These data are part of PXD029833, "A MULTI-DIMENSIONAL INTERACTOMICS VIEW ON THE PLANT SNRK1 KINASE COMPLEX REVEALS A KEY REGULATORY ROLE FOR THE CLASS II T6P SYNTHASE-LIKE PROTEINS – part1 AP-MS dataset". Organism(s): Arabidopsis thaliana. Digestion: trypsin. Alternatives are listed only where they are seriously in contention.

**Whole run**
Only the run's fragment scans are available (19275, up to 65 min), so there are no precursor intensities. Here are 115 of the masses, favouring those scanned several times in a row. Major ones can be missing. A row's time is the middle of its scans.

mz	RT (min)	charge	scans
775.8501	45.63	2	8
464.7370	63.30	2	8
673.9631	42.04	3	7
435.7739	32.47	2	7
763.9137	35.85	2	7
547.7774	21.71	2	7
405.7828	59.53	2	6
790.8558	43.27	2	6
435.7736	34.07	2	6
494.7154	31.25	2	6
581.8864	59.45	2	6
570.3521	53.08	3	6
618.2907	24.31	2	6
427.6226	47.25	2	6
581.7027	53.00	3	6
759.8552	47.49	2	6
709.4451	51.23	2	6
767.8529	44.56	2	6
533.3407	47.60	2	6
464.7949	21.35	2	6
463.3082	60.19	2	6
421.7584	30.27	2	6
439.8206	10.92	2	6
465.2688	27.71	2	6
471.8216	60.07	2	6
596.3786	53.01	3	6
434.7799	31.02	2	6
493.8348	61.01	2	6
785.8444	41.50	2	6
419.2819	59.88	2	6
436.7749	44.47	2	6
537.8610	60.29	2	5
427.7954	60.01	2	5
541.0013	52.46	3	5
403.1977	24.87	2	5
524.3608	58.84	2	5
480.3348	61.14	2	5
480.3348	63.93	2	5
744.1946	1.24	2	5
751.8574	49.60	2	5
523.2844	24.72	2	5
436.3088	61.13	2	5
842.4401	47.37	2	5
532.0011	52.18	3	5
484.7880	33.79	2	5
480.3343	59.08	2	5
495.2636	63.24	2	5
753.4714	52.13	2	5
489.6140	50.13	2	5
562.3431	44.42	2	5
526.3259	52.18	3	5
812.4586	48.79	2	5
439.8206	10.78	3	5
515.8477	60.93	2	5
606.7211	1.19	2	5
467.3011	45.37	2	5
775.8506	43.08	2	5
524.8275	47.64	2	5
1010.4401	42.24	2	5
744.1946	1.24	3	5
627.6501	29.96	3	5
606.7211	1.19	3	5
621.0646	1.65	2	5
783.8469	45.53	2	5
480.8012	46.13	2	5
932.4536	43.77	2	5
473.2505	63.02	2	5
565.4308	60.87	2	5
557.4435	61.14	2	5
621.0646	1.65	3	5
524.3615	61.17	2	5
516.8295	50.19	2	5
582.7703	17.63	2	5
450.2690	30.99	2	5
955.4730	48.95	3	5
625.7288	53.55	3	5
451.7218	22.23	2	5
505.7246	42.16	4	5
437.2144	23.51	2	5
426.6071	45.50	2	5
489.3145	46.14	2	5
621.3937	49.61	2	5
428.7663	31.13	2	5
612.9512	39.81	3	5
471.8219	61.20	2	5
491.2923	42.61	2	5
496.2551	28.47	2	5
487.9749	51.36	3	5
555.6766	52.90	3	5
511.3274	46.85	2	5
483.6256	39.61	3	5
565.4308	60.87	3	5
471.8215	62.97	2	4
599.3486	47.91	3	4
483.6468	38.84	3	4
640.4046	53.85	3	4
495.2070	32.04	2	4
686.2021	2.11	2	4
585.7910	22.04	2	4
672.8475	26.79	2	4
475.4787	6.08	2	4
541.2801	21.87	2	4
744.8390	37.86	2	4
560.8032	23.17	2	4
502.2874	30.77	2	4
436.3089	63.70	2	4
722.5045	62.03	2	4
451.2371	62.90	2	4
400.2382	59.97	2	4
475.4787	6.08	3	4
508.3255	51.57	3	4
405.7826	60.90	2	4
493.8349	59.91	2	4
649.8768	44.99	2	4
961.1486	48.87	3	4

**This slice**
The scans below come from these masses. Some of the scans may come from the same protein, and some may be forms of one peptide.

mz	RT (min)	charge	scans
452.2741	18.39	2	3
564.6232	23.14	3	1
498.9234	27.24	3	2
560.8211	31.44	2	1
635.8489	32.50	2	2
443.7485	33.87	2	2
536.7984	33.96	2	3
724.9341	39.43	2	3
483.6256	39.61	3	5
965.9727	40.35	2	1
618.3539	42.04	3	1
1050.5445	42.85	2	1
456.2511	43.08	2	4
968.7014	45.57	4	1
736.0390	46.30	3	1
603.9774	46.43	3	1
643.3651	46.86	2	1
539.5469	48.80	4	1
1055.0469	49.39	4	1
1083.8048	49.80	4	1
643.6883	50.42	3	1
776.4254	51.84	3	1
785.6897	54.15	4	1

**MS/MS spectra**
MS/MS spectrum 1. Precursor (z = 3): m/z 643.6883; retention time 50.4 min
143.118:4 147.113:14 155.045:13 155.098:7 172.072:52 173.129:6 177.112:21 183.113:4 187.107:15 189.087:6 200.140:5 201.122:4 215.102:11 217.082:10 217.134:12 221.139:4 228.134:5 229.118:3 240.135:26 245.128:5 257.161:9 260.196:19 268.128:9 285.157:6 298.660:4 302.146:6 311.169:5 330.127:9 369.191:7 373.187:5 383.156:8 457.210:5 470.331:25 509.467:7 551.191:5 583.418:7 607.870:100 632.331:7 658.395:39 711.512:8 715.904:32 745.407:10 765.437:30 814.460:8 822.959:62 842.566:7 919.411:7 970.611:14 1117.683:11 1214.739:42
Best match: GNIDVDTPFGAMKLPIIK (confidence 0.99)
From: hypothetical protein (AT9943_LOCUS9383, A0A7G2EKA0)
Peak annotations: 147.113 is y1, 260.196 is y2, 470.331 is y4, 583.418 is y5, 711.512 is y6, 842.566 is y7, 970.611 is y9, 1117.683 is y10, 1214.739 is y11, 607.870 is y11++, 658.395 is y12++, 715.904 is y13++, 765.437 is y14++, 822.959 is y15++, 172.072 is b2, 285.157 is b3, 155.045 is b2-NH3, 268.128 is b3-NH3, 383.156 is b4-NH3, 257.161 is a3, 187.107 is int. DV-CO, 189.087 is int. DT-CO, 200.140 is int. NI-CO, 201.122 is int. ID-CO, 215.102 is int. DV, 217.082 is int. DT, 217.134 is int. PF-CO, 228.134 is int. NI, 229.118 is int. ID, 245.128 is int. PF, 330.127 is int. DVD, 373.187 is int. PFGA

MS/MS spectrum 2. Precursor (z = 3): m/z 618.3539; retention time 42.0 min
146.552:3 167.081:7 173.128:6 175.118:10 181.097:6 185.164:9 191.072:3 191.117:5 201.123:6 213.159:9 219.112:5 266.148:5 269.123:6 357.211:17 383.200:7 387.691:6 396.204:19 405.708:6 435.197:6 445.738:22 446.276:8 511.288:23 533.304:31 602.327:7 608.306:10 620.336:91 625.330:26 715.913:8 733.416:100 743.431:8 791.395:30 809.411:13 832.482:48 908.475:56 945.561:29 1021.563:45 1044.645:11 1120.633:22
Best match: KVEPGNPSVLVISSSALR (confidence 0.99)
From: hypothetical protein (AT9943_LOCUS9299, A0A7G2EFV0)
Peak annotations: 175.118 is y1, 446.276 is y4, 533.304 is y5, 620.336 is y6, 733.416 is y7, 832.482 is y8, 945.561 is y9, 1044.645 is y10, 357.211 is b3, 511.288 is b5, 625.330 is b6, 809.411 is b8, 908.475 is b9, 1021.563 is b10, 1120.633 is b11, 602.327 is y6-H2O, 608.306 is b6-NH3, 791.395 is b8-H2O, 396.204 is b8-H2O++, 445.738 is b9-H2O++, 173.128 is int. IS-CO, 185.164 is int. VL-CO, 201.123 is int. IS, 213.159 is int. VL, 269.123 is int. PGN

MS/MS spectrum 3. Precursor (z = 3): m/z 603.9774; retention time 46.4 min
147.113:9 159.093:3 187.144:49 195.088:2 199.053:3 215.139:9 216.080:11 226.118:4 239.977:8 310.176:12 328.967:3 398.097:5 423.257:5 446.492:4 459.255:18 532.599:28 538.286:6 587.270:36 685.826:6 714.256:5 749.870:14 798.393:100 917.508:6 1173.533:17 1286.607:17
Best match: TLPQVRDEFWDLYK (confidence 0.90)
From: hypothetical protein (AT9943_LOCUS9299, A0A7G2EFV0)
Peak annotations: 147.113 is y1, 310.176 is y2, 423.257 is y3, 538.286 is y4, 749.870 is y11++, 798.393 is y12++, 532.599 is y12+++, 215.139 is b2, 685.826 is b11-NH3++, 187.144 is a2, 226.118 is int. PQ, 159.093 is imm(W)

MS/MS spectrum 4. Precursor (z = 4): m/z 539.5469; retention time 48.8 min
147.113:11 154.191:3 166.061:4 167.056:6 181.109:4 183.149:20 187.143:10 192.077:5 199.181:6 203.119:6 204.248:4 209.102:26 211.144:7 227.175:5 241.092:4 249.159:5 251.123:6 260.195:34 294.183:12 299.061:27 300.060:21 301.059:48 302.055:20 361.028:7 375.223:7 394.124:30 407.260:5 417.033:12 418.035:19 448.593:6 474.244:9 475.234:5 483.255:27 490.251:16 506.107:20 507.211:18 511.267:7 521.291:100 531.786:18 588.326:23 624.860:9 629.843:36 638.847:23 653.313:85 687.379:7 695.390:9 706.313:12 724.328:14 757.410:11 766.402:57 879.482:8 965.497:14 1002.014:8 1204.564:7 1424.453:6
Best match: AHGEETVKIPLTLIYDDIK (confidence 0.99)
From: hypothetical protein (AT9943_LOCUS9383, A0A7G2EKA0)
Peak annotations: 147.113 is y1, 260.195 is y2, 375.223 is y3, 490.251 is y4, 653.313 is y5, 766.402 is y6, 879.482 is y7, 209.102 is b2, 724.328 is b7, 965.497 is b9, 483.255 is b9++, 531.786 is b10++, 588.326 is b11++, 638.847 is b12++, 695.390 is b13++, 706.313 is b7-H2O, 474.244 is b9-H2O++, 629.843 is b12-H2O++, 181.109 is a2, 183.149 is int. IP-CO, 199.181 is int. LI-CO, 211.144 is int. IP, 227.175 is int. LI, 394.124 is int. YDD, 507.211 is int. IYDD

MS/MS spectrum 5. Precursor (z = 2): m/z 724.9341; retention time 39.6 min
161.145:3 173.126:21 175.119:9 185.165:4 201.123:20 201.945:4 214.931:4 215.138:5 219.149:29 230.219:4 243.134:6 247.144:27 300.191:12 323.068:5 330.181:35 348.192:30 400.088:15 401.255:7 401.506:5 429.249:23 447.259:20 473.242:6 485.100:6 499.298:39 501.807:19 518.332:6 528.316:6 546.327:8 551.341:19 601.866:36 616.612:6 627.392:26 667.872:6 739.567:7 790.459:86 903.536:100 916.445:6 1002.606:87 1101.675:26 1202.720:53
Best match: FVTVVIYKPVQR (confidence 0.99)
From: SNF1-related protein kinase regulatory subunit beta-3 (KINB3, Q9ZUU8)
Peak annotations: 175.119 is y1, 499.298 is y4, 627.392 is y5, 790.459 is y6, 903.536 is y7, 1002.606 is y8, 501.807 is y8++, 1101.675 is y9, 551.341 is y9++, 1202.720 is y10, 601.866 is y10++, 247.144 is b2, 348.192 is b3, 447.259 is b4, 546.327 is b5, 330.181 is b3-H2O, 429.249 is b4-H2O, 528.316 is b5-H2O, 219.149 is a2, 518.332 is a5, 173.126 is int. VT-CO, 201.123 is int. VT, 300.191 is int. VTV

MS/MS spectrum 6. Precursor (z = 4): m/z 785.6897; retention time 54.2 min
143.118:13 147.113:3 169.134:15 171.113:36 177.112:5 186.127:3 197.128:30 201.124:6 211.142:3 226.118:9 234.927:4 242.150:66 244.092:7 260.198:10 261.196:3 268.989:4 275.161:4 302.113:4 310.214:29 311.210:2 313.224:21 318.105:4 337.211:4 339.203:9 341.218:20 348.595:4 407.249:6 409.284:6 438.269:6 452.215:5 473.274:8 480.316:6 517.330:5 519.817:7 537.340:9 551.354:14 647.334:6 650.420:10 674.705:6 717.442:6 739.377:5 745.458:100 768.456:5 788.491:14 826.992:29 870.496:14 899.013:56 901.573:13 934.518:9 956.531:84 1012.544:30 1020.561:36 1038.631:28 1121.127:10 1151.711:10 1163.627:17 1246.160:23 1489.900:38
Best match: VAAVPVIYSSLQDGSYPQLLHLASLSGILK (confidence 0.99)
From: Sucrose nonfermenting 4-like protein (SNF4, Q944A6)
Peak annotations: 147.113 is y1, 260.198 is y2, 517.330 is y5, 717.442 is y7, 788.491 is y8, 901.573 is y9, 1038.631 is y10, 519.817 is y10++, 1151.711 is y11, 1489.900 is y14, 745.458 is y14++, 826.992 is y15++, 870.496 is y16++, 899.013 is y17++, 956.531 is y18++, 1020.561 is y19++, 171.113 is b2, 242.150 is b3, 341.218 is b4, 438.269 is b5, 537.340 is b6, 650.420 is b7, 143.118 is a2, 313.224 is a4, 169.134 is int. VP-CO, 197.128 is int. VP, 201.124 is int. SL, 226.118 is int. PQ, 244.092 is int. QD, 310.214 is int. PVI, 339.203 is int. PQL, 409.284 is int. VPVI, 473.274 is int. PVIY

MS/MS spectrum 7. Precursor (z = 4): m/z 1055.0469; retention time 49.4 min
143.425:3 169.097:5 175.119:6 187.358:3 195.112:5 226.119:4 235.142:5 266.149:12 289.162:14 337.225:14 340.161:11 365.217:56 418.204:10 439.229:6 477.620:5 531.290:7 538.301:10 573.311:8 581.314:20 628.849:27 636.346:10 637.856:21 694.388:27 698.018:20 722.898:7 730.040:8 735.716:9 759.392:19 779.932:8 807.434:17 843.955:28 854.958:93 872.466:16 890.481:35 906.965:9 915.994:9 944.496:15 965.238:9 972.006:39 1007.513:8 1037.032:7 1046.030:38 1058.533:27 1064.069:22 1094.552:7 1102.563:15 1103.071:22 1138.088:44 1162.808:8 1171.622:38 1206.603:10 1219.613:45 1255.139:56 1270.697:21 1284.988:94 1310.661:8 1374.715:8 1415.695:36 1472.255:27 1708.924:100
Best match: PPAVPPHLQHSLLGNQGSMELAYAPQNVVLNHLYIENR (confidence 0.99)
From: SNF1-related protein kinase regulatory subunit beta-3 (KINB3, Q9ZUU8)
Peak annotations: 175.119 is y1, 289.162 is y2, 418.204 is y3, 531.290 is y4, 807.434 is y6, 944.496 is y7, 1058.533 is y8, 1171.622 is y9, 1270.697 is y10, 1708.924 is y14, 854.958 is y14++, 890.481 is y15++, 972.006 is y16++, 1007.513 is y17++, 1064.069 is y18++, 1415.695 is y25++, 1472.255 is y26++, 1284.988 is y34+++, 195.112 is b2, 266.149 is b3, 365.217 is b4, 581.314 is b11++, 637.856 is b12++, 694.388 is b13++, 722.898 is b14++, 779.932 is b15++, 843.955 is b16++, 872.466 is b17++, 915.994 is b18++, 1046.030 is b20++, 1102.563 is b21++, 1138.088 is b22++, 1219.613 is b23++, 1255.139 is b24++, 628.849 is b12-H2O++, 906.965 is b18-H2O++, 1037.032 is b20-H2O++, 337.225 is a4, 169.097 is int. PA, 226.119 is int. PQ, 340.161 is int. PQN, 439.229 is int. PQNV, 538.301 is int. PQNVV, 573.311 is int. PPHLQ, 1103.071 is b21++ isotope

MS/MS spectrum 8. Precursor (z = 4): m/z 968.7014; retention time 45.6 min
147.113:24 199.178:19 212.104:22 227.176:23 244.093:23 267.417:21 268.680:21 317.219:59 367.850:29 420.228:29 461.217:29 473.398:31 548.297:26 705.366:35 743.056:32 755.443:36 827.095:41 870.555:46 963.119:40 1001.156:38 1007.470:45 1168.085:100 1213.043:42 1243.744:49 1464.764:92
Best match: no confident match

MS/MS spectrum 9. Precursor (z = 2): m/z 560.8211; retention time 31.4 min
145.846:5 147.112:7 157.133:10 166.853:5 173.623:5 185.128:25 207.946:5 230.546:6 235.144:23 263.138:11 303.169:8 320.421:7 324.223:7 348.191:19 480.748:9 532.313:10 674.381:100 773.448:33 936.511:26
Best match: LAYVAAVNTAK (confidence 0.99)
From: Protein MICROTUBULE BINDING PROTEIN 2C (MBP2C, Q9LEZ4)
Peak annotations: 147.112 is y1, 532.313 is y5, 674.381 is y7, 773.448 is y8, 936.511 is y9, 185.128 is b2, 348.191 is b3, 157.133 is a2, 235.144 is int. YV-CO, 263.138 is int. YV

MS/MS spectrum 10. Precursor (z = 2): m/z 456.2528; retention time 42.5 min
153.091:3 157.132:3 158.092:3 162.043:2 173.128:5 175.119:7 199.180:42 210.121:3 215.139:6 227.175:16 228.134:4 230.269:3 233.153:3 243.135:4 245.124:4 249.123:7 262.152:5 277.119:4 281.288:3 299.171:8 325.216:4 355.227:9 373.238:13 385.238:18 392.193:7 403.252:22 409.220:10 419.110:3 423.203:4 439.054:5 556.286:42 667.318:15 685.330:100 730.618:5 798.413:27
Best match: LLEFFSR (confidence 0.99)
From: UBP1-associated protein 2B (UBA2B, O80678)
Peak annotations: 175.119 is y1, 262.152 is y2, 409.220 is y3, 556.286 is y4, 685.330 is y5, 798.413 is y6, 227.175 is b2, 158.092 is y1-NH3, 245.124 is y2-NH3, 392.193 is y3-NH3, 667.318 is y5-H2O, 199.180 is a2, 215.139 is int. LE-CO, 243.135 is int. LE, 249.123 is int. EF-CO, 277.119 is int. EF

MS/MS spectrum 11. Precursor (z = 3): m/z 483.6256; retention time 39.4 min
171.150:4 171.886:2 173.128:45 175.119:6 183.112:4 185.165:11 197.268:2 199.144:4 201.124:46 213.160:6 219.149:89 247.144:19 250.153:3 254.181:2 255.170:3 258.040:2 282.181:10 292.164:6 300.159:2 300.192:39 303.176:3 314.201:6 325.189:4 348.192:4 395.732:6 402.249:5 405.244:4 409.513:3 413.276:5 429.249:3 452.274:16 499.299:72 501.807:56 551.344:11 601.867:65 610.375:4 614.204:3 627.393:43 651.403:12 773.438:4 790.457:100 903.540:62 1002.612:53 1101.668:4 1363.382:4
The same neutral mass as scan 5, at another charge and at about the same time. Shared peaks include that scan's y5, y6, y7, y8, y8++, y9, y9++ and y10++.
Best match: FVTVVIYKPVQR (confidence 0.99)
From: SNF1-related protein kinase regulatory subunit beta-3 (KINB3, Q9ZUU8)
Peak annotations: 175.119 is y1, 303.176 is y2, 402.249 is y3, 499.299 is y4, 250.153 is y4++, 627.393 is y5, 314.201 is y5++, 790.457 is y6, 395.732 is y6++, 903.540 is y7, 452.274 is y7++, 1002.612 is y8, 501.807 is y8++, 1101.668 is y9, 551.344 is y9++, 601.867 is y10++, 651.403 is y11++, 247.144 is b2, 348.192 is b3, 773.438 is y6-NH3, 429.249 is b4-H2O, 219.149 is a2, 171.150 is int. VV-CO, 173.128 is int. VT-CO, 183.112 is int. VT-H2O, 185.165 is int. VI-CO, 199.144 is int. VV, 201.124 is int. VT, 213.160 is int. VI, 282.181 is int. VTV-H2O, 292.164 is int. YK, 300.192 is int. VTV, 325.189 is int. PVQ, 413.276 is int. TVVI

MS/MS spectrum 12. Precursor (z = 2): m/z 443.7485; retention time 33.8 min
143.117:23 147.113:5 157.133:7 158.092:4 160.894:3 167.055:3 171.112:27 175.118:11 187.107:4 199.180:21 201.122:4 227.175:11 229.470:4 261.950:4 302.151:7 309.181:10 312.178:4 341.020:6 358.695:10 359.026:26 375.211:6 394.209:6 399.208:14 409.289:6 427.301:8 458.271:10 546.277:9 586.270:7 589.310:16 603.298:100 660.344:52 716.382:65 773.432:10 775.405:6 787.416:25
Best match: VALGFSHR (confidence 0.99)
From: SNF1-related protein kinase regulatory subunit beta-3 (KINB3, Q9ZUU8)
Peak annotations: 175.118 is y1, 312.178 is y2, 399.208 is y3, 546.277 is y4, 603.298 is y5, 302.151 is y5++, 716.382 is y6, 358.695 is y6++, 787.416 is y7, 394.209 is y7++, 171.112 is b2, 158.092 is y1-NH3, 586.270 is y5-NH3, 143.117 is a2

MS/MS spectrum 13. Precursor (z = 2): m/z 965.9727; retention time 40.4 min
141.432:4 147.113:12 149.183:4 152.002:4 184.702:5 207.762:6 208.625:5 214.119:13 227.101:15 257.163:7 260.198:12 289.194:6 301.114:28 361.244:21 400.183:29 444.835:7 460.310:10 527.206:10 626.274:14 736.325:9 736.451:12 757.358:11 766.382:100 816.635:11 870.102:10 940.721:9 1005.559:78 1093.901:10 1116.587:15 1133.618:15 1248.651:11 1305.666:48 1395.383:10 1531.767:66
Best match: VGGADPEGDQPGDLYVTLK (confidence 0.99)
From: Chaperone protein dnaJ GFA2, mitochondrial (GFA2, Q8GWW8)
Peak annotations: 147.113 is y1, 260.198 is y2, 361.244 is y3, 460.310 is y4, 736.451 is y6, 1005.559 is y9, 1133.618 is y10, 1248.651 is y11, 1305.666 is y12, 1531.767 is y14, 766.382 is y14++, 214.119 is b3, 400.183 is b5, 626.274 is b7, 1116.587 is y10-NH3, 227.101 is int. PE, 301.114 is int. GDQ, 527.206 is int. PEGDQ

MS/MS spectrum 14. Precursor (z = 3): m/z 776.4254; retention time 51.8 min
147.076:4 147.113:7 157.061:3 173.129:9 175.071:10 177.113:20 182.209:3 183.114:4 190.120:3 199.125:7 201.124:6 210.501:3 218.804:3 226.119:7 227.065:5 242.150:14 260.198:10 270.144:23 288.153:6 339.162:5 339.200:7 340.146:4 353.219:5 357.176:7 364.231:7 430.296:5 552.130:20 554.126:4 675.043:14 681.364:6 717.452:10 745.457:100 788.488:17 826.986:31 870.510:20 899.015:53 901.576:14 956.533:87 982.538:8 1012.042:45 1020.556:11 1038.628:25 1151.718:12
Compared with scan 6, the neutral mass is about 812.48 Da lighter. Shared peaks include scan 6's y10, y11, y14++, y15++, y16++, y17++, y18++ and y19++.
Best match: SSLQDGSYPQLLHLASLSGILK (confidence 0.99)
From: Sucrose nonfermenting 4-like protein (SNF4, Q944A6)
Peak annotations: 147.113 is y1, 260.198 is y2, 430.296 is y4, 717.452 is y7, 788.488 is y8, 901.576 is y9, 1038.628 is y10, 1151.718 is y11, 745.457 is y14++, 826.986 is y15++, 870.510 is y16++, 899.015 is y17++, 956.533 is y18++, 1020.556 is y19++, 175.071 is b2, 288.153 is b3, 1012.042 is y19-NH3++, 157.061 is b2-H2O, 270.144 is b3-H2O, 147.076 is a2, 173.129 is int. SL-CO, 183.114 is int. SL-H2O, 201.124 is int. SL, 226.119 is int. PQ, 242.150 is int. LQ, 339.200 is int. PQL, 357.176 is int. LQD, 364.231 is int. LLH

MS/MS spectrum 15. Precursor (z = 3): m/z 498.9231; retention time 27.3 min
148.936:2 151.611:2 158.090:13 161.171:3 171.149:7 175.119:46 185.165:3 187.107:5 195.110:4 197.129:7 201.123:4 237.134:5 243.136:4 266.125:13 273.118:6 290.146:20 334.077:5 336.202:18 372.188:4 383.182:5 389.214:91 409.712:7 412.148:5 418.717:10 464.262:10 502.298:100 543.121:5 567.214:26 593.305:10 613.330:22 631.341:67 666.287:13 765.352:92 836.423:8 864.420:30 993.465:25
Best match: VVHQEGDVEIVDR (confidence 0.99)
From: hypothetical protein (AT9943_LOCUS9383, A0A7G2EKA0)
Peak annotations: 175.119 is y1, 290.146 is y2, 389.214 is y3, 195.110 is y3++, 502.298 is y4, 631.341 is y5, 336.202 is b3, 464.262 is b4, 593.305 is b5, 765.352 is b7, 383.182 is b7++, 864.420 is b8, 993.465 is b9, 158.090 is y1-NH3, 273.118 is y2-NH3, 372.188 is y3-NH3, 613.330 is y5-H2O, 171.149 is a2, 836.423 is a8, 237.134 is int. VH, 243.136 is int. EI, 266.125 is int. HQ

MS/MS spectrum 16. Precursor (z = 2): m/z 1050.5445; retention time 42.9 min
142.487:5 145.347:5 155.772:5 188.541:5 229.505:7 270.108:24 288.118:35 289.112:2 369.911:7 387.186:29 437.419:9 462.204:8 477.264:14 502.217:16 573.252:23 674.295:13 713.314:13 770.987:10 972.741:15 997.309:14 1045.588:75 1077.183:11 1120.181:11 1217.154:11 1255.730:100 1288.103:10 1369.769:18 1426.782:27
Best match: (ac)-SSAVDATGNPIPTSAVLTASAK (confidence 0.90)
From: NADH dehydrogenase [ubiquinone] 1 alpha subcomplex subunit 8-B (At5g18800, Q8LGE7)
Peak annotations: 477.264 is y5, 1045.588 is y11, 1255.730 is y13, 1369.769 is y14, 1426.782 is y15, 288.118 is b3, 387.186 is b4, 502.217 is b5, 573.252 is b6, 674.295 is b7, 270.108 is b3-H2O, 713.314 is b8-H2O

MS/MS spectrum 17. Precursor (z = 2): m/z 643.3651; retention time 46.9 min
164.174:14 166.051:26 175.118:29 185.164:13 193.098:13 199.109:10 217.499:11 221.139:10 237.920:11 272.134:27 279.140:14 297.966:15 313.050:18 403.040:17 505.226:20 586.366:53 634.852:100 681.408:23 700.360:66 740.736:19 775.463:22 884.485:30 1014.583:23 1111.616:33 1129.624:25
Best match: RDSLIDALLNR (confidence 0.99)
From: Trihelix transcription factor GT-3a (GT-3A, Q9SDW0)
Peak annotations: 175.118 is y1, 586.366 is y5, 1014.583 is y9, 1129.624 is y10, 272.134 is b2, 700.360 is b6, 884.485 is b8, 1111.616 is b10, 634.852 is p-NH3++

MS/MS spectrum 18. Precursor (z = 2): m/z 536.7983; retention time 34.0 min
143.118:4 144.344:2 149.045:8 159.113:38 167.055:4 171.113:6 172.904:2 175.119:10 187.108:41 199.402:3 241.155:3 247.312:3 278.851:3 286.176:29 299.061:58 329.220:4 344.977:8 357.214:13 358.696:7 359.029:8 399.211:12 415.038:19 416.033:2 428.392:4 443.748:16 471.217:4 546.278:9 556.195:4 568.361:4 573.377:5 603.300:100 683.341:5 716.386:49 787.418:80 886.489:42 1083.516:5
Compared with scan 12, this peptide measures about 186.10 Da heavier. Shared peaks include that scan's y1, y3, y4, y5, y6, y6++ and y7. Moved by the same mass: that scan's b2 to 357.214 (b4 here).
Best match: SVVALGFSHR (confidence 0.99)
From: SNF1-related protein kinase regulatory subunit beta-3 (KINB3, Q9ZUU8)
Peak annotations: 175.119 is y1, 399.211 is y3, 546.278 is y4, 603.300 is y5, 716.386 is y6, 358.696 is y6++, 787.418 is y7, 886.489 is y8, 443.748 is y8++, 187.108 is b2, 286.176 is b3, 357.214 is b4, 159.113 is a2, 329.220 is a4, 143.118 is int. VA-CO, 171.113 is int. VA

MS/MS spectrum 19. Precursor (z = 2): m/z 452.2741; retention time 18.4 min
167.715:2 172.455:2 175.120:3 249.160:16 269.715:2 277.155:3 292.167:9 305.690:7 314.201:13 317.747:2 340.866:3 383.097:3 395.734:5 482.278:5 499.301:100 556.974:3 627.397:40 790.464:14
Relative to scan 5, this peptide measures about 545.32 Da lighter. Shared peaks include that scan's y1, y4, y5 and y6.
Best match: IYKPVQR (confidence 0.98)
From: SNF1-related protein kinase regulatory subunit beta-3 (KINB3, Q9ZUU8)
Peak annotations: 175.120 is y1, 499.301 is y4, 627.397 is y5, 314.201 is y5++, 790.464 is y6, 395.734 is y6++, 277.155 is b2, 482.278 is y4-NH3, 305.690 is y5-NH3++, 249.160 is a2, 292.167 is int. YK

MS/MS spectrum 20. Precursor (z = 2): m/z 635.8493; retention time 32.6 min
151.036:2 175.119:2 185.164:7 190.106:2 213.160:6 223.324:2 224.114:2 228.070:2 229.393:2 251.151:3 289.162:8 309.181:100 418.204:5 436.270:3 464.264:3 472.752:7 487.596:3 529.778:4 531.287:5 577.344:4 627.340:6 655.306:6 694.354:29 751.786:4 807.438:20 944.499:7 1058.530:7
Relative to scan 7, the neutral mass is about 2946.47 Da lighter. Recurring here: that scan's y1, y2, y3, y4, y6, y7 and y8.
Best match: VLNHLYIENR (confidence 0.99)
From: SNF1-related protein kinase regulatory subunit beta-3 (KINB3, Q9ZUU8)
Peak annotations: 175.119 is y1, 289.162 is y2, 418.204 is y3, 531.287 is y4, 694.354 is y5, 807.438 is y6, 944.499 is y7, 472.752 is y7++, 1058.530 is y8, 529.778 is y8++, 213.160 is b2, 464.264 is b4, 577.344 is b5, 185.164 is a2, 436.270 is a4, 627.340 is p-NH3++, 251.151 is int. HL

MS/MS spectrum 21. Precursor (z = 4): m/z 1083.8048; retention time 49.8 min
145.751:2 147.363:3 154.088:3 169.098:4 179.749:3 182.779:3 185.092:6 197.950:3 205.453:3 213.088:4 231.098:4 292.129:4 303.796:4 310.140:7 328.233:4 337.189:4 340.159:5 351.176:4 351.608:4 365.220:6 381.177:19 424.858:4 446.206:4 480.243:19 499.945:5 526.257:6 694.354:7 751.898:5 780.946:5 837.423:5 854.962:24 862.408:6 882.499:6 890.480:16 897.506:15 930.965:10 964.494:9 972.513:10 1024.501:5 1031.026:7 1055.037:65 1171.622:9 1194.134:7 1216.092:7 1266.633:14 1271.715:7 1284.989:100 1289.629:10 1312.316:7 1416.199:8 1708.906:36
Compared with scan 7, this peptide measures about 115.03 Da heavier. Shared peaks include that scan's y9, y14, y14++, y15++ and y34+++. Shifted by that mass, divided by the ion's charge: that scan's b2 to 310.140 (b3 here), b3 to 381.177 (b4 here), b4 to 480.243 (b5 here), b13++ to 751.898 (b14++ here).
Best match: DPPAVPPHLQHSLLGNQGSMELAYAPQNVVLNHLYIENR (confidence 0.90)
From: SNF1-related protein kinase regulatory subunit beta-3 (KINB3, Q9ZUU8)
Peak annotations: 694.354 is y5, 1171.622 is y9, 1708.906 is y14, 854.962 is y14++, 890.480 is y15++, 1194.134 is y20++, 1284.989 is y34+++, 213.088 is b2, 310.140 is b3, 381.177 is b4, 480.243 is b5, 751.898 is b14++, 292.129 is b3-H2O, 964.494 is b19-H2O++, 1416.199 is b27-H2O++, 185.092 is a2, 169.098 is int. PA, 340.159 is int. PQN, 365.220 is int. PPAV

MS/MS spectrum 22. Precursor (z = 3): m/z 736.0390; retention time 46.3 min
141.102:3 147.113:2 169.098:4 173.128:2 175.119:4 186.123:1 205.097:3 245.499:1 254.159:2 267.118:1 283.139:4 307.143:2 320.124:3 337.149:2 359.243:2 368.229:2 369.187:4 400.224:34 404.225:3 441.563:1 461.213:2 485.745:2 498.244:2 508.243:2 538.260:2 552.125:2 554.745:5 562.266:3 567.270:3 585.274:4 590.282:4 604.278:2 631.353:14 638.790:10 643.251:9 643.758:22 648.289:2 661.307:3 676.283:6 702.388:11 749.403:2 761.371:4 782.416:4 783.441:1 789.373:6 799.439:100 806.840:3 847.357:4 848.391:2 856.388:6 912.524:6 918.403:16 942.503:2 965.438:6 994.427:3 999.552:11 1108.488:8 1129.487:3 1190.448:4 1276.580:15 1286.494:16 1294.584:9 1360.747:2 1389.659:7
Best match: FGDQYVHFNVSIPANITQR (confidence 0.99)
From: Chaperone protein dnaJ GFA2, mitochondrial (GFA2, Q8GWW8)
Peak annotations: 175.119 is y1, 404.225 is y3, 631.353 is y5, 702.388 is y6, 799.439 is y7, 400.224 is y7++, 912.524 is y8, 999.552 is y9, 205.097 is b2, 320.124 is b3, 1108.488 is b9, 554.745 is b9++, 604.278 is b10++, 1294.584 is b11, 782.416 is y7-NH3, 1276.580 is b11-H2O, 638.790 is b11-H2O++, 1389.659 is b12-H2O, 141.102 is int. PA-CO, 169.098 is int. PA, 283.139 is int. PAN, 498.244 is int. VHFN

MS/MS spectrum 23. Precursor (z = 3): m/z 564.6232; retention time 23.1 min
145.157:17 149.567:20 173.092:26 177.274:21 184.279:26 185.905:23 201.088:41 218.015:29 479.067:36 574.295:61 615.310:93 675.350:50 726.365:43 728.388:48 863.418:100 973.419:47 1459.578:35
Best match: RETEVITTSTSTNPR (confidence 0.90)
From: Trihelix transcription factor GT-3a (GT-3A, Q9SDW0)
Peak annotations: 574.295 is y5, 675.350 is y6, 863.418 is y8, 615.310 is b5, 728.388 is b6

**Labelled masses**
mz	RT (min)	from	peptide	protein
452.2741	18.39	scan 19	IYKPVQR	KINB3
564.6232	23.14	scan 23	RETEVITTSTSTNPR	GT-3A
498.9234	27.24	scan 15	VVHQEGDVEIVDR	hypothetical protein (A0A7G2EKA0)
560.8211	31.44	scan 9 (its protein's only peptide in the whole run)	LAYVAAVNTAK	MBP2C (rests on one peptide)
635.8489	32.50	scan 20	VLNHLYIENR	KINB3
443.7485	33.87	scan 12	VALGFSHR	KINB3
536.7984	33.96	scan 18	SVVALGFSHR	KINB3
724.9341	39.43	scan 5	FVTVVIYKPVQR	KINB3
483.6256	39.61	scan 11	FVTVVIYKPVQR	KINB3
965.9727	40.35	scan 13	VGGADPEGDQPGDLYVTLK	GFA2
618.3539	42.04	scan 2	KVEPGNPSVLVISSSALR	hypothetical protein (A0A7G2EFV0)
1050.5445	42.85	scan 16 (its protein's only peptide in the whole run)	(ac)-SSAVDATGNPIPTSAVLTASAK	At5g18800 (rests on one peptide)
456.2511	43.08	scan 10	LLEFFSR	UBA2B
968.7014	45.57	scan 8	unlabelled	-
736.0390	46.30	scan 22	FGDQYVHFNVSIPANITQR	GFA2
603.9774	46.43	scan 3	TLPQVRDEFWDLYK	hypothetical protein (A0A7G2EFV0)
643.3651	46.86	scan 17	RDSLIDALLNR	GT-3A
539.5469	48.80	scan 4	AHGEETVKIPLTLIYDDIK	hypothetical protein (A0A7G2EKA0)
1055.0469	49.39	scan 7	PPAVPPHLQHSLLGNQGSMELAYAPQNVVLNHLYIENR	KINB3
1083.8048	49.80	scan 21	DPPAVPPHLQHSLLGNQGSMELAYAPQNVVLNHLYIENR	KINB3
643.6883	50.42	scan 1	GNIDVDTPFGAMKLPIIK	hypothetical protein (A0A7G2EKA0)
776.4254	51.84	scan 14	SSLQDGSYPQLLHLASLSGILK	SNF4
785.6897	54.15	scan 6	VAAVPVIYSSLQDGSYPQLLHLASLSGILK	SNF4

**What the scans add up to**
- Scans 1, 4 and 15: 3 peptides of hypothetical protein (AT9943_LOCUS9383, A0A7G2EKA0). These scans cover residues 14-26, 128-146 and 290-307 of its 335 residues.
- Scans 2 and 3: 2 peptides of hypothetical protein (AT9943_LOCUS9299, A0A7G2EFV0). These scans cover residues 147-164 and 244-257 of its 288 residues.
- Scans 5, 7, 11, 12, 18, 19, 20 and 21: 7 peptides of SNF1-related protein kinase regulatory subunit beta-3 (KINB3, Q9ZUU8). These scans cover residues 40-78, 83-92 and 97-108 of its 114 residues.
- Scans 6 and 14: 2 peptides of Sucrose nonfermenting 4-like protein (SNF4, Q944A6). These scans cover residues 285-314 of its 487 residues.
- Scans 13 and 22: 2 peptides of Chaperone protein dnaJ GFA2, mitochondrial (GFA2, Q8GWW8). These scans cover residues 325-343 and 412-430 of its 456 residues.
- Scans 17 and 23: 2 peptides of Trihelix transcription factor GT-3a (GT-3A, Q9SDW0). These scans cover residues 191-205 and 299-309 of its 323 residues.